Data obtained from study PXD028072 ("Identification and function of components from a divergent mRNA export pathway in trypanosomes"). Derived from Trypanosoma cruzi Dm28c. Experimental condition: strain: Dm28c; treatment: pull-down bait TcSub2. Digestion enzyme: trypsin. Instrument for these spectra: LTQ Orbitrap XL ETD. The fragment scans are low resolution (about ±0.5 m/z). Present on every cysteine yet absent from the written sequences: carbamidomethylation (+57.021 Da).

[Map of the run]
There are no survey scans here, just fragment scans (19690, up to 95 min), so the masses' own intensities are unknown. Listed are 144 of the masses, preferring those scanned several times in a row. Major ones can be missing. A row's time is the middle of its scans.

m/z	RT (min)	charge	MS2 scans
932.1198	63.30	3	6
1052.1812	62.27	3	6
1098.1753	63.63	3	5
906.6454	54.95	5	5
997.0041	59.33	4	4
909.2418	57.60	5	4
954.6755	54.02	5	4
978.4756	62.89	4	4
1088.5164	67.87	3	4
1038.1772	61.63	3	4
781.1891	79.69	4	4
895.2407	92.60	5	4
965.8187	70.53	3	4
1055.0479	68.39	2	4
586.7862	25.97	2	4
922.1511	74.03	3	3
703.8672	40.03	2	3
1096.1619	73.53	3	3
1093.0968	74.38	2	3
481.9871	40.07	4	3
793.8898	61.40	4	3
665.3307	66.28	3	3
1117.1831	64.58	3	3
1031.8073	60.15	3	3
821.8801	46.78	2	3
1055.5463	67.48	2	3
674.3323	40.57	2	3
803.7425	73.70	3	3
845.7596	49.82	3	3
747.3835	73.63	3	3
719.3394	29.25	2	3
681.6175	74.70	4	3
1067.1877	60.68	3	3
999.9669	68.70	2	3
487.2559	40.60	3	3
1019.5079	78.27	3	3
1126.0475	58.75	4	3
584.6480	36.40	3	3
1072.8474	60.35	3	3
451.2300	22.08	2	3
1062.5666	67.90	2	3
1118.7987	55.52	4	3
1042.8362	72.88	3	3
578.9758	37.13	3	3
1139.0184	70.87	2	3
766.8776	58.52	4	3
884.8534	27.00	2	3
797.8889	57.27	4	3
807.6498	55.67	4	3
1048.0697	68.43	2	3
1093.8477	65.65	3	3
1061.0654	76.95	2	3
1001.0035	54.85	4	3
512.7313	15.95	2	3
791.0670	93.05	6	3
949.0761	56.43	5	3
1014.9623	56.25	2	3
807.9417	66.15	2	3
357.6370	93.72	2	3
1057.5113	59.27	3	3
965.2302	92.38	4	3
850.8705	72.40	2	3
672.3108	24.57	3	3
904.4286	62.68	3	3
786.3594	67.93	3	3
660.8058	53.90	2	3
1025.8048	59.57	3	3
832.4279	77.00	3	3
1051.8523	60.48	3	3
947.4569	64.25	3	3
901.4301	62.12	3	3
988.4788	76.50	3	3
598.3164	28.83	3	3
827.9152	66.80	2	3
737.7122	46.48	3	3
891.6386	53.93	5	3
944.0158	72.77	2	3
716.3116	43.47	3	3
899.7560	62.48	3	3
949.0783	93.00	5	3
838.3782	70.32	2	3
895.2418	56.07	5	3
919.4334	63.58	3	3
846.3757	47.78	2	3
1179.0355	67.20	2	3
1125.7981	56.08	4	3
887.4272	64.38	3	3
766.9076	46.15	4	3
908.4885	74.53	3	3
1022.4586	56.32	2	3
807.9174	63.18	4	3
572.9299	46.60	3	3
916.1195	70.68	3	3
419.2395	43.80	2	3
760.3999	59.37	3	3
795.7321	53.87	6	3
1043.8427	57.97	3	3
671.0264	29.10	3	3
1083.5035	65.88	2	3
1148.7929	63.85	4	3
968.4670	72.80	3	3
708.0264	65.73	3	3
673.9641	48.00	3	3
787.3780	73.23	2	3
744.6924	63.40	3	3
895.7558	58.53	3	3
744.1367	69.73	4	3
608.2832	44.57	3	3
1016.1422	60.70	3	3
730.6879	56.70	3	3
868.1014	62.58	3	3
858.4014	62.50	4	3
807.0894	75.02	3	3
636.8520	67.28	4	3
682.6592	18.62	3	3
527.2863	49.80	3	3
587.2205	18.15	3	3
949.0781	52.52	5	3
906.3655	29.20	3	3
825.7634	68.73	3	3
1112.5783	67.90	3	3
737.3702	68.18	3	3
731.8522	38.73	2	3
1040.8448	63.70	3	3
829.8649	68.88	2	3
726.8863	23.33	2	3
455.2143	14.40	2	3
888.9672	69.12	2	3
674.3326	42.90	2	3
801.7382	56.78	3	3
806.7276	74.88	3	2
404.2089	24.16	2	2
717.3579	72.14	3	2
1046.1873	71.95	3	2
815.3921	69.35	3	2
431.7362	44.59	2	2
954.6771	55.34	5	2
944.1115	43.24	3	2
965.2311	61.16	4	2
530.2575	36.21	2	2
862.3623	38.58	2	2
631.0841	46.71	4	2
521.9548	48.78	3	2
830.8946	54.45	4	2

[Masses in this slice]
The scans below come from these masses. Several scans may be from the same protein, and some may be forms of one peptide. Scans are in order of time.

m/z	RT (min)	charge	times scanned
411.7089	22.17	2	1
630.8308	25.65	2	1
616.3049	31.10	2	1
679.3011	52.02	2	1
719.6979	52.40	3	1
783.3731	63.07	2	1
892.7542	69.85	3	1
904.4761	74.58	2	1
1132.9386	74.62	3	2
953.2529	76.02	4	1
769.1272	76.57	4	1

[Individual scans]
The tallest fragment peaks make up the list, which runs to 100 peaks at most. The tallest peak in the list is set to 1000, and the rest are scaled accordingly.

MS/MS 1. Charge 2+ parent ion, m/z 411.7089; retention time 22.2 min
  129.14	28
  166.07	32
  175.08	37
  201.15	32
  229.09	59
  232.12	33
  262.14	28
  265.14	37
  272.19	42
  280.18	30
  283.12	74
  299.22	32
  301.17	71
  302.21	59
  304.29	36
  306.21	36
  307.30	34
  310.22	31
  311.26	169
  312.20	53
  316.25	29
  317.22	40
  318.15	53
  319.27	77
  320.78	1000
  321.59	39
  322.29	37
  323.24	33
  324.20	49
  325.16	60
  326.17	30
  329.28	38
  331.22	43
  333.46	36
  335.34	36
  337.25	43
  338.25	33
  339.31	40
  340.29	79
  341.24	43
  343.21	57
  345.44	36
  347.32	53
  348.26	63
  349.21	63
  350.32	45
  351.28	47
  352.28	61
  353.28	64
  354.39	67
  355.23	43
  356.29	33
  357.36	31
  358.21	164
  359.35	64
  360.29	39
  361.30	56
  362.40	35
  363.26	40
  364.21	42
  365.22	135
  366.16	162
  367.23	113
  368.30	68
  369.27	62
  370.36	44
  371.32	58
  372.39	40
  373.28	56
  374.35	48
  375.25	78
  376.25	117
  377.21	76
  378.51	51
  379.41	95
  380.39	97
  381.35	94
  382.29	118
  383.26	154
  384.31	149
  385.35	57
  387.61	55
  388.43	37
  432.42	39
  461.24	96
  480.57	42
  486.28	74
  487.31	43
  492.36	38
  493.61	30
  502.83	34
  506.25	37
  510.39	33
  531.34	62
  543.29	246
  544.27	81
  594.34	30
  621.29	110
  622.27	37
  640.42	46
Top hit: no peptide assigned

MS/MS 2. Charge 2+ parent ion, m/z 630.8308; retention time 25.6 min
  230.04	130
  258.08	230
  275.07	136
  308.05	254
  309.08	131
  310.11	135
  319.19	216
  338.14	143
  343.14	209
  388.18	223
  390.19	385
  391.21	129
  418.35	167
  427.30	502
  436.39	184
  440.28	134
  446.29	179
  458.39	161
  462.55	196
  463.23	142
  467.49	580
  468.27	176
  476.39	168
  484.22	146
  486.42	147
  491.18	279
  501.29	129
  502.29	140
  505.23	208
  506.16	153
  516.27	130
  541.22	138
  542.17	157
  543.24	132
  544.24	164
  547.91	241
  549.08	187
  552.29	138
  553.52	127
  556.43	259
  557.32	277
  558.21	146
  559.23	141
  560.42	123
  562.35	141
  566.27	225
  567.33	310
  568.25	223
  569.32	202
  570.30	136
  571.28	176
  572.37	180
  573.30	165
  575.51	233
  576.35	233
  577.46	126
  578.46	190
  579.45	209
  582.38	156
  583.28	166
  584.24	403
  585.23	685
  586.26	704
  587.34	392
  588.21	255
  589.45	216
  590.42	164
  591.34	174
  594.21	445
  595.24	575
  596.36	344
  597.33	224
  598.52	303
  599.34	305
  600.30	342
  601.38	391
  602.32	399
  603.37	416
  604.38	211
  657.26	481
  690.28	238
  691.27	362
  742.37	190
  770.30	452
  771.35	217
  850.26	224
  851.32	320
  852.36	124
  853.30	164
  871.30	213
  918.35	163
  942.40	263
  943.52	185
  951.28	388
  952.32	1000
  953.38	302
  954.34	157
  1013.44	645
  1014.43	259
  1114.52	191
Top hit: RADNEAITAATK
P(correct): 0.99
Protein: Citrate synthase (TCDM_02367, V5BWC7)
Interpreted peaks: 319.19 y3, 338.14 y7^2, 343.14 b3, 390.19 y4, 391.21 y4+i, 491.18 y5, 586.26 b5, 657.26 b6, 770.30 b7, 771.35 b7+i, 871.30 b8, 918.35 y9, 942.40 b9, 943.52 b9+i, 1013.44 b10, 1014.43 b10+i, 1114.52 b11

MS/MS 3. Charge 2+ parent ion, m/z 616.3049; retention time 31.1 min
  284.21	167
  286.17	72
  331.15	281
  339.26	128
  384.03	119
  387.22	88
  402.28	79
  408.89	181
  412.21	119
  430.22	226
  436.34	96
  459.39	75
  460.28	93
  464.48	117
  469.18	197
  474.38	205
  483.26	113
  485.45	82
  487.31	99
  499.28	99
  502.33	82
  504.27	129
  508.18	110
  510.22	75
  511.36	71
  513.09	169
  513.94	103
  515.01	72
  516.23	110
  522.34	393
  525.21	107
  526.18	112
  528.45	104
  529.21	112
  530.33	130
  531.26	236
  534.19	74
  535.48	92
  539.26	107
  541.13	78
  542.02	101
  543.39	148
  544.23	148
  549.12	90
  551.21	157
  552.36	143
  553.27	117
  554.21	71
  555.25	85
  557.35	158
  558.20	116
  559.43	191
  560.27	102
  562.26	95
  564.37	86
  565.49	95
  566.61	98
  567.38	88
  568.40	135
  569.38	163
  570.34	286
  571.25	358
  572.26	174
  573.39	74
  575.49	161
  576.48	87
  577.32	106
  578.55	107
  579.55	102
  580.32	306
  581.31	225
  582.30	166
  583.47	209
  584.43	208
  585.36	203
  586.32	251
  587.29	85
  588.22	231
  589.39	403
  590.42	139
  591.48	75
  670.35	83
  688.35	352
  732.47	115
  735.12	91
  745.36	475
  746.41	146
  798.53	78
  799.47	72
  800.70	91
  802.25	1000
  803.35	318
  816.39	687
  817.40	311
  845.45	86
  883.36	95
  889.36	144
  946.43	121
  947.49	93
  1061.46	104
Top hit: GLDGSGGSGNVGVR
P(correct): 0.99
Protein: Cleavage stimulation factor 50 kDa subunit (TCDM_05342, V5BJ28)
Interpreted peaks: 286.17 b3, 331.15 y3, 412.21 y4-18 or b5-18, 430.22 y4 or b5, 469.18 b6-18, 487.31 b6, 522.34 y12-18^2, 526.18 b7-18 or y5-18, 544.23 y5 or b7, 688.35 y7, 745.36 y8, 746.41 y8+i, 802.25 b10 or y9, 883.36 b11-18, 889.36 y10, 946.43 y11, 947.49 y11+i, 1061.46 y12

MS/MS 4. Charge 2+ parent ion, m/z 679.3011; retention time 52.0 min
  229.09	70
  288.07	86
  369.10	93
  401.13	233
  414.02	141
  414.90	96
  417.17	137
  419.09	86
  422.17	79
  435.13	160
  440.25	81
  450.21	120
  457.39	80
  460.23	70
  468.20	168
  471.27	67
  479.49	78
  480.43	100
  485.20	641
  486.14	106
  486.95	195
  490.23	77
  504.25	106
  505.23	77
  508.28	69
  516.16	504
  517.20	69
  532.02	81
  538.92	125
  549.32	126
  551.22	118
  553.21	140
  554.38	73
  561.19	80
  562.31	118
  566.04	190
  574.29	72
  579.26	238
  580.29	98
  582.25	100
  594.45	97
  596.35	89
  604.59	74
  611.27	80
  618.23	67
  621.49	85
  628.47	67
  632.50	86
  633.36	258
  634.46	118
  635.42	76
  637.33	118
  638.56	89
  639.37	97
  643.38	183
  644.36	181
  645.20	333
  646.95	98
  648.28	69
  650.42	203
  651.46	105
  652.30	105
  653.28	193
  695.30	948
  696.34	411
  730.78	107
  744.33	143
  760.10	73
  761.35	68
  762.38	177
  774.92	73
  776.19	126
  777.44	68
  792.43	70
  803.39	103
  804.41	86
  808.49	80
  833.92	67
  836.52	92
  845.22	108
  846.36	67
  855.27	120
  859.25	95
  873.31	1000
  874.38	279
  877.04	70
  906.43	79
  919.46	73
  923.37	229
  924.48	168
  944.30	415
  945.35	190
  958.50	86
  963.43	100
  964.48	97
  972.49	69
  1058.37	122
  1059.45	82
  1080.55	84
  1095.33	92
Top hit: AVENAPLPMGDDE
P(correct): 0.99
Protein: GTP-binding nuclear protein (C3747_137g57, A0A2V2WJU9)
Interpreted peaks: 414.02 b4, 435.13 y4, 468.20 b5-17, 485.20 b5, 486.14 b5+i, 566.04 y5, 582.25 b6, 695.30 b7, 696.34 b7+i, 776.19 y7, 792.43 b8, 855.27 y8-18, 873.31 y8, 874.38 y8+i, 906.43 b9-17, 923.37 b9, 924.48 b9+i, 944.30 y9, 945.35 y9+i, 963.43 b10-17, 1058.37 y10, 1059.45 y10+i

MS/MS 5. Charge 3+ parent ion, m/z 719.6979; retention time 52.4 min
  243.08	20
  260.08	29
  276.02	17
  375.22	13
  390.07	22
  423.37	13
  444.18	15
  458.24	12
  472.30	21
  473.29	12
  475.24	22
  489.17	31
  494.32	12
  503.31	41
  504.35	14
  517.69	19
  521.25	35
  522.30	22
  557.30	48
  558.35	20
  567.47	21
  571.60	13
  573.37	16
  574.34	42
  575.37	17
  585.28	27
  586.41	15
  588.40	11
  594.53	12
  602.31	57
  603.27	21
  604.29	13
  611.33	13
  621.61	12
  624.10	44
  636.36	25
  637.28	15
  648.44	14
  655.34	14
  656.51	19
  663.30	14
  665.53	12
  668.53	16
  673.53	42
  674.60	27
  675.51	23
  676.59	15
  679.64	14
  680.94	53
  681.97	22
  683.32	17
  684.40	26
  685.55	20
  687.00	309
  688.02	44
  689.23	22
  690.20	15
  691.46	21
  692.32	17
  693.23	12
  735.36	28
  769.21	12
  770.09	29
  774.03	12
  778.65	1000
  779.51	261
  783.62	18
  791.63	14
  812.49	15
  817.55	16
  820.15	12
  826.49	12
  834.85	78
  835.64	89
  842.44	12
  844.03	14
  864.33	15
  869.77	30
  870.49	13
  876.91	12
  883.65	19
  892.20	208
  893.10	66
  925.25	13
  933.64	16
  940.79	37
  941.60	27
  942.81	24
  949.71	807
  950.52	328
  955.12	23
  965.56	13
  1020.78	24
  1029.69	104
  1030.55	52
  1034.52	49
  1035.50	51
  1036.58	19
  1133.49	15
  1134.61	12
Top hit: VCDNIPIVLVGNKVDCADR
P(correct): 0.99
Protein: GTP-binding nuclear protein (C3747_137g57, A0A2V2WJU9)
Interpreted peaks: 260.08 b2, 489.17 b4, 503.31 y4-18, 504.35 y4-18+i, 521.25 y4, 567.47 y10^2, 585.28 b5-17, 602.31 b5, 603.27 b5+i, 624.10 y11^2, 636.36 y5, 673.53 y12^2, 687.00 y18^3, 735.36 y6, 778.65 y14^2, 892.20 y16^2, 949.71 y17^2, 1029.69 y18^2, 1034.52 y9

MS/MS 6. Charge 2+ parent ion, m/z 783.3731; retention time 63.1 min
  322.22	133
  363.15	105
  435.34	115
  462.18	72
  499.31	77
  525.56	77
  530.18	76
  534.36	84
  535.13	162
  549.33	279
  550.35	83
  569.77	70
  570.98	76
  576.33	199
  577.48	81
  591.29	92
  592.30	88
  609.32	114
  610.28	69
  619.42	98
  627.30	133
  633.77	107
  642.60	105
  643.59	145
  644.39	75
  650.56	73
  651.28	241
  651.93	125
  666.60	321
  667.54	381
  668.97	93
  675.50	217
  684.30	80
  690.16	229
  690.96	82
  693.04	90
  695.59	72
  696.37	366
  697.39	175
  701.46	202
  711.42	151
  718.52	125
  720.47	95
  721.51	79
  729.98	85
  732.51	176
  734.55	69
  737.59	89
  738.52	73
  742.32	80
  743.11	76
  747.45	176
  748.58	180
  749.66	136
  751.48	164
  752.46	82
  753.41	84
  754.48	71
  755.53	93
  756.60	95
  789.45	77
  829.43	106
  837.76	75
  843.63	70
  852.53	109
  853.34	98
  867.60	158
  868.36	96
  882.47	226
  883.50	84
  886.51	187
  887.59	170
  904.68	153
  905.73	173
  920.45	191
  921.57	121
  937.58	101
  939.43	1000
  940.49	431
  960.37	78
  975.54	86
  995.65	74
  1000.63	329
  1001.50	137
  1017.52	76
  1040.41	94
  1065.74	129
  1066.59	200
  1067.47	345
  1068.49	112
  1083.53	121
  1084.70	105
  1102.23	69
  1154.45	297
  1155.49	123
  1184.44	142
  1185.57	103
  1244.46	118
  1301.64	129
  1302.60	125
Top hit: YTFSQGDAFNIFR
P(correct): 0.99
Protein: Chaperone DNAJ protein (TCDM_11062, V5B5S8)
Interpreted peaks: 322.22 y2, 435.34 y3, 499.31 b4, 534.36 y9^2, 549.33 y4, 550.35 y4+i, 609.32 b5-18, 627.30 b5, 651.28 y11^2, 684.30 b6, 696.37 y5, 697.39 y5+i, 882.47 y7, 883.50 y7+i, 939.43 y8, 940.49 y8+i, 1017.52 b9, 1067.47 y9, 1068.49 y9+i, 1154.45 y10, 1155.49 y10+i, 1244.46 b11, 1301.64 y11, 1302.60 y11+i

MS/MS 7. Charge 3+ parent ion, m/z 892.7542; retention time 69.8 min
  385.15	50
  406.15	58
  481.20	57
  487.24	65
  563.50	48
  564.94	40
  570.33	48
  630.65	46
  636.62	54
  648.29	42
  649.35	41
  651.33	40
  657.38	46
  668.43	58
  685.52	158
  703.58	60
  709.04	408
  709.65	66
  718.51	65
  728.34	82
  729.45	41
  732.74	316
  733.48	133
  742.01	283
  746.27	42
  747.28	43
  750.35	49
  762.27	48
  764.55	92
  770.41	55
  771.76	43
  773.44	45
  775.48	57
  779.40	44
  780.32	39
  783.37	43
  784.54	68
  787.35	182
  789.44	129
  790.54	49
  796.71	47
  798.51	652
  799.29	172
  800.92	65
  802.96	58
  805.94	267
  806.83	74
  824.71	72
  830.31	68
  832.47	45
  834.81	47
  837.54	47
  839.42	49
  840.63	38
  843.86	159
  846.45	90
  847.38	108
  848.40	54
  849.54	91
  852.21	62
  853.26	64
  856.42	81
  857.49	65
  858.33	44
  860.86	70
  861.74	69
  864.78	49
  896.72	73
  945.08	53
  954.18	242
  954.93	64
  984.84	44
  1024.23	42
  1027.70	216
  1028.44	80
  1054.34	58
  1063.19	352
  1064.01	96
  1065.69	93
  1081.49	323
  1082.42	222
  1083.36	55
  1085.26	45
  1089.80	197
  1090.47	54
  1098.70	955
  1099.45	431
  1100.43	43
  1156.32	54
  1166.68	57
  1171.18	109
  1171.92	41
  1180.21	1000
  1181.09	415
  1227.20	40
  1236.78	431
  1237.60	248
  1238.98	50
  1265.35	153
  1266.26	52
Top hit: EIESHYHTQIDELPVDFAAYLGE
P(correct): 0.99
Protein: Probable eukaryotic initiation factor 4A (Tc00.1047053511585.190, Q4E162)
Interpreted peaks: 481.20 y4, 685.52 b17^3, 709.04 b18^3, 732.74 b19^3 or b12-18^2, 742.01 b12^2, 770.41 y7, 787.35 b20^3, 789.44 b13-18^2, 798.51 b13^2, 843.86 b22^3 or y22-18^3, 847.38 b14^2, 954.18 b16^2, 1027.70 b17^2, 1063.19 b18^2, 1081.49 y10, 1082.42 y10+i, 1089.80 b19-18^2, 1098.70 b19^2, 1171.18 b20-18^2, 1180.21 b20^2, 1236.78 b21^2, 1265.35 b22^2 or y22-18^2

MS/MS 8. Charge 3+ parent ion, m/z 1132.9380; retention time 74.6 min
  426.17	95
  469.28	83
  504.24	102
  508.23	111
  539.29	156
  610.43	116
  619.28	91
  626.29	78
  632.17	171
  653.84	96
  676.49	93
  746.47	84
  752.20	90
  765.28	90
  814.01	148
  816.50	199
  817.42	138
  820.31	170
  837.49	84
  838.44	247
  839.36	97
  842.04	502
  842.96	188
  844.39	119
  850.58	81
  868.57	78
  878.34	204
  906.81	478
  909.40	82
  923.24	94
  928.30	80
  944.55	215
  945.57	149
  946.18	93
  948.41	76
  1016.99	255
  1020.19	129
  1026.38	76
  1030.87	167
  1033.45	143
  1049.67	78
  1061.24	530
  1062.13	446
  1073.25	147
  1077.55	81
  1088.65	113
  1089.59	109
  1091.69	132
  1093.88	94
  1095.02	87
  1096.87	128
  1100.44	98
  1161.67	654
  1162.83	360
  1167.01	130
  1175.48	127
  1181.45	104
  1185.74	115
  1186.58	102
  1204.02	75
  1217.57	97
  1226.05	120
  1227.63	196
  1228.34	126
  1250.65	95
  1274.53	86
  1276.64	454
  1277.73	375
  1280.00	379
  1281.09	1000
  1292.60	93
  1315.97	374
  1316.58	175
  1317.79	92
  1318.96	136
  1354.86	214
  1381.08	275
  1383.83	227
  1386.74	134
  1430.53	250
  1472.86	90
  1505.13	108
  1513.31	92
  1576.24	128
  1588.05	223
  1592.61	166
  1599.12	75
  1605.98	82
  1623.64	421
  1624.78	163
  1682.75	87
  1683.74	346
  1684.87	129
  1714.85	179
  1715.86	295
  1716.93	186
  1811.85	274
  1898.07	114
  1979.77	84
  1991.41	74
Top hit: PNLTLVEAPLLDPNVQPLSAEQLQALQEEAR
P(correct): 0.99
Protein: GTP-binding nuclear protein (C3747_137g57, A0A2V2WJU9)
Interpreted peaks: 426.17 b4, 504.24 y4, 539.29 b5, 632.17 y5, 816.50 y7, 838.44 b8, 839.36 b8+i, 842.04 y15^2, 906.81 b17^2, 944.55 y8, 945.57 y8+i, 1061.24 y19^2, 1161.67 b11, 1162.83 b11+i, 1175.48 y21^2, 1185.74 y10, 1186.58 y10+i, 1227.63 b23^2, 1276.64 b12, 1277.73 b12+i, 1280.00 y23^2, 1315.97 y24^2, 1472.86 y13, 1576.24 b29^2, 1682.75 y15, 1714.85 b16, 1811.85 b17

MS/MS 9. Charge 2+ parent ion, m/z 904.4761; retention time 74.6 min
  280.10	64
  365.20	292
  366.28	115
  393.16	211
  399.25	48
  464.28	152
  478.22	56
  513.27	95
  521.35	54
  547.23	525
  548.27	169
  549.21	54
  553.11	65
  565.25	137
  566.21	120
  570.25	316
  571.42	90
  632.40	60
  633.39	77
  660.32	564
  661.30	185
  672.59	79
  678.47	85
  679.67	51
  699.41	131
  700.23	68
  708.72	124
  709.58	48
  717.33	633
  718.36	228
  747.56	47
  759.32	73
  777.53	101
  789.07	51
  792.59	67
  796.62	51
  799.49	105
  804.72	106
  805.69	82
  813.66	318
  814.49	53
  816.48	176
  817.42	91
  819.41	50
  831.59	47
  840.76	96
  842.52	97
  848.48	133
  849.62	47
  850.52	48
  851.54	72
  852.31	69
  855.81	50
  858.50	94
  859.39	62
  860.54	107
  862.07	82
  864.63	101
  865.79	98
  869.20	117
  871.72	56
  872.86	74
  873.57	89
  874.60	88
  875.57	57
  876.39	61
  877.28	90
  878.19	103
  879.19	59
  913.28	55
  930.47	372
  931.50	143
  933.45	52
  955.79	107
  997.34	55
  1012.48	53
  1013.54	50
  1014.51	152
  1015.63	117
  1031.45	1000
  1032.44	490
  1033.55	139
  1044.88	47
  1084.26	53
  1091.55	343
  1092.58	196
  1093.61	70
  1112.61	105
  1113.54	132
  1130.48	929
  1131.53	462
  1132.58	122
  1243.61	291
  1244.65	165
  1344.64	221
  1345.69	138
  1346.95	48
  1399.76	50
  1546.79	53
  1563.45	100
Top hit: [-17.0265]-QAPLATIVTNVFGNHSR
P(correct): 0.99
Protein: Importin N-terminal domain-containing protein (TCDM_07129, V5BAK2)
Interpreted peaks: 280.10 b3, 365.20 a4, 393.16 b4, 399.25 y3, 464.28 b5, 513.27 y4, 547.23 b6-18, 553.11 y5-17, 565.25 b6, 570.25 y5, 571.42 y5+i, 660.32 b7-18, 678.47 b7, 717.33 y6, 718.36 y6+i, 759.32 b8-18, 777.53 b8, 813.66 y15^2, 816.48 y7, 817.42 y7+i, 850.52 a9, 860.54 b9-18, 930.47 y8, 931.50 y8+i, 1031.45 y9, 1032.44 y9+i, 1091.55 b11, 1092.58 b11+i, 1113.54 y10-17, 1130.48 y10, 1131.53 y10+i, 1243.61 y11, 1244.65 y11+i, 1344.64 y12, 1345.69 y12+i, 1546.79 b15

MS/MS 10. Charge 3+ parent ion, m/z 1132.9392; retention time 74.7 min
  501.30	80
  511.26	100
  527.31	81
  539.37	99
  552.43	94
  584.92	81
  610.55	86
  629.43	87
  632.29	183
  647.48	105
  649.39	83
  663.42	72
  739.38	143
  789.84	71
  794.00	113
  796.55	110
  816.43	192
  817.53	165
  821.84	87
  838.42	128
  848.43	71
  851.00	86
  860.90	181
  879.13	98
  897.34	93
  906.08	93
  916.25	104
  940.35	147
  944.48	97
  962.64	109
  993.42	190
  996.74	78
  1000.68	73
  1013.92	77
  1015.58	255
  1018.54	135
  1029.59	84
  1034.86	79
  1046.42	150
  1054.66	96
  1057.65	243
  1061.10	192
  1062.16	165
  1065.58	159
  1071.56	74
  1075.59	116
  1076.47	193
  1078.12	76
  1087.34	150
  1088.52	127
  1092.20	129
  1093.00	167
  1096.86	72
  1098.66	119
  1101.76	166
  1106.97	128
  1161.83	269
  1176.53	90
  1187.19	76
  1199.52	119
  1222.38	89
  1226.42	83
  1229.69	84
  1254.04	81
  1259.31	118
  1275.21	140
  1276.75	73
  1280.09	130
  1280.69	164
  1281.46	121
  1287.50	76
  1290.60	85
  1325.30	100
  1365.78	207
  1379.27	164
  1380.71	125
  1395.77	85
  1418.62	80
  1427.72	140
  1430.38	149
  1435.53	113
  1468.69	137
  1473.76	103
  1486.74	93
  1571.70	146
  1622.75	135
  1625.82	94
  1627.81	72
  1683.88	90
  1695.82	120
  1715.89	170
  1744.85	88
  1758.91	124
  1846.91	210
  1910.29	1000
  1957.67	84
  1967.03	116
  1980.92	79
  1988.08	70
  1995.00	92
Same precursor as scan 8 and at about the same time. The peaks in common include that scan's b5, b8, b11, b12, y5, y7, y8 and y19^2.
Top hit: PNLTLVEAPLLDPNVQPLSAEQLQALQEEAR
P(correct): 0.90
Protein: GTP-binding nuclear protein (C3747_137g57, A0A2V2WJU9)
Interpreted peaks: 539.37 b5, 632.29 y5, 816.43 y7, 838.42 b8, 906.08 y16^2, 944.48 y8, 1057.65 y9, 1061.10 y19^2, 1106.97 b21^2, 1161.83 b11, 1276.75 b12, 1380.71 y25^2, 1486.74 y27^2, 1910.29 y17

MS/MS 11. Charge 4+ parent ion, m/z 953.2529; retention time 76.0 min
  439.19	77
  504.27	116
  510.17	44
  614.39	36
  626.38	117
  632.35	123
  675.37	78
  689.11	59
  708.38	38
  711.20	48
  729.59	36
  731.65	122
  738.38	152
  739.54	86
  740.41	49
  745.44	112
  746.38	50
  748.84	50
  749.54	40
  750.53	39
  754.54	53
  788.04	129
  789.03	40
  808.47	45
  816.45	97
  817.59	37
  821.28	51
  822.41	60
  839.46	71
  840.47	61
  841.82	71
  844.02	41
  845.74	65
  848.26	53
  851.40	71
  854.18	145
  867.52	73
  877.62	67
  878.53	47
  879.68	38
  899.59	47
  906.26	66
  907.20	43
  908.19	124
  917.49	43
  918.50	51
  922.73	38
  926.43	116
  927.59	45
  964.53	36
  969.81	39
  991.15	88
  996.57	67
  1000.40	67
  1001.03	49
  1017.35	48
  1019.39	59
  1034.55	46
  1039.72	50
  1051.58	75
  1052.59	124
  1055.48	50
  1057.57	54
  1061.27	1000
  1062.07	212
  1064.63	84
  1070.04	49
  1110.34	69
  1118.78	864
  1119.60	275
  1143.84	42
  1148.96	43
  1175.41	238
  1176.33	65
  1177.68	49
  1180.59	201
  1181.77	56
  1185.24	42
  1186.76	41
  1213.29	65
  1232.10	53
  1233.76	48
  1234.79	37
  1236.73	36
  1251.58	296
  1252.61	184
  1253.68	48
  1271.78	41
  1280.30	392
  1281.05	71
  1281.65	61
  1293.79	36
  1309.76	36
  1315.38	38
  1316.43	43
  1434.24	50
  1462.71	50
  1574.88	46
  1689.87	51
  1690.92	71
Against scan 10, this peptide measures about 413.19 Da heavier. Shared peaks include scan 10's y5, y7, y9 and y19^2. Shifted by that mass: scan 10's b8 to 1251.58 (b12 here), b11 to 1574.88 (b15 here).
Top hit: LANDPNLTLVEAPLLDPNVQPLSAEQLQALQEEAR
P(correct): 0.99
Protein: GTP-binding nuclear protein (C3747_137g57, A0A2V2WJU9)
Interpreted peaks: 504.27 y4, 626.38 b12^2, 632.35 y5, 731.65 b14^2, 738.38 b7, 739.54 b7+i, 745.44 y6, 746.38 y6+i, 788.04 b15^2, 816.45 y7, 817.59 y7+i, 822.41 b8-17, 839.46 b8, 926.43 y8-18, 927.59 y8-18+i, 1034.55 b10-17, 1051.58 b10, 1057.57 y9, 1061.27 y19^2, 1064.63 b20^2, 1118.78 y20^2, 1175.41 y21^2, 1180.59 b11, 1181.77 b11+i, 1251.58 b12, 1252.61 b12+i, 1280.30 y23^2, 1574.88 b15

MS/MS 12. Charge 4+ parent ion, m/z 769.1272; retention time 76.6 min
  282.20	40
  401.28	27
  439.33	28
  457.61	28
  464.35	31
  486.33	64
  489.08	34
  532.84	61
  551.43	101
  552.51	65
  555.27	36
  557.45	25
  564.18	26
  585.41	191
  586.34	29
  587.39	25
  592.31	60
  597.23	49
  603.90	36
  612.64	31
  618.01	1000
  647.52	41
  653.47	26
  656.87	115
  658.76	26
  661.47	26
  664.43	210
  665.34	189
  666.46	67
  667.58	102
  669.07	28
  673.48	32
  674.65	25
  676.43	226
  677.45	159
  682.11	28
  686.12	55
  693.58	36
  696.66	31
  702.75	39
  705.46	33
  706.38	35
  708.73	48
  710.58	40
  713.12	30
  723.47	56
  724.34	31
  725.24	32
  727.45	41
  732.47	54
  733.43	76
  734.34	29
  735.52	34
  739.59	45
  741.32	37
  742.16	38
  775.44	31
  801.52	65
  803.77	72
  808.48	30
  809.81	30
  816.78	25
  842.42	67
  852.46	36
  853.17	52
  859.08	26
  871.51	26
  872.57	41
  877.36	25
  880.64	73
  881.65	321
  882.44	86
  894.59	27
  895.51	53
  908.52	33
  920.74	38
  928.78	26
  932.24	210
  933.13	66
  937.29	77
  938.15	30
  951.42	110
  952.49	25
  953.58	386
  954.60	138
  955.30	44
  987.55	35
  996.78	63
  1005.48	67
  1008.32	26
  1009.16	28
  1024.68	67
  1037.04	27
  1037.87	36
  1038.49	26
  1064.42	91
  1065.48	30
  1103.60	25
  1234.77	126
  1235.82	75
Top hit: no reliable match

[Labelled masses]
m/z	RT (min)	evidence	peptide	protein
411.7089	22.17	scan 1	unassigned	-
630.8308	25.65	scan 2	RADNEAITAATK	Citrate synthase (V5BWC7)
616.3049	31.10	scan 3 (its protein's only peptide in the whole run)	GLDGSGGSGNVGVR	Cleavage stimulation factor 50 kDa subunit (V5BJ28) (rests on one peptide)
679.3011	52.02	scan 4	AVENAPLPMGDDE	GTP-binding nuclear protein (A0A2V2WJU9)
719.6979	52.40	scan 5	VCDNIPIVLVGNKVDCADR	GTP-binding nuclear protein (A0A2V2WJU9)
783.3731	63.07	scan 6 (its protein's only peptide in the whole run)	YTFSQGDAFNIFR	Chaperone DNAJ protein (V5B5S8) (rests on one peptide)
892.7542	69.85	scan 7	EIESHYHTQIDELPVDFAAYLGE	Tc00.1047053511585.190
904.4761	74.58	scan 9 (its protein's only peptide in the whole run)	[-17.0265]-QAPLATIVTNVFGNHSR	Importin N-terminal domain-containing protein (V5BAK2) (rests on one peptide)
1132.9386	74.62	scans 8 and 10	PNLTLVEAPLLDPNVQPLSAEQLQALQEEAR	GTP-binding nuclear protein (A0A2V2WJU9)
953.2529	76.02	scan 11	LANDPNLTLVEAPLLDPNVQPLSAEQLQALQEEAR	GTP-binding nuclear protein (A0A2V2WJU9)
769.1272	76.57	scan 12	unassigned	-

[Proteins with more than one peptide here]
- Scans 4, 5, 8, 10 and 11: 4 peptides of GTP-binding nuclear protein (C3747_137g57, A0A2V2WJU9). These scans cover residues 113-131 and 170-217 of its 217 residues.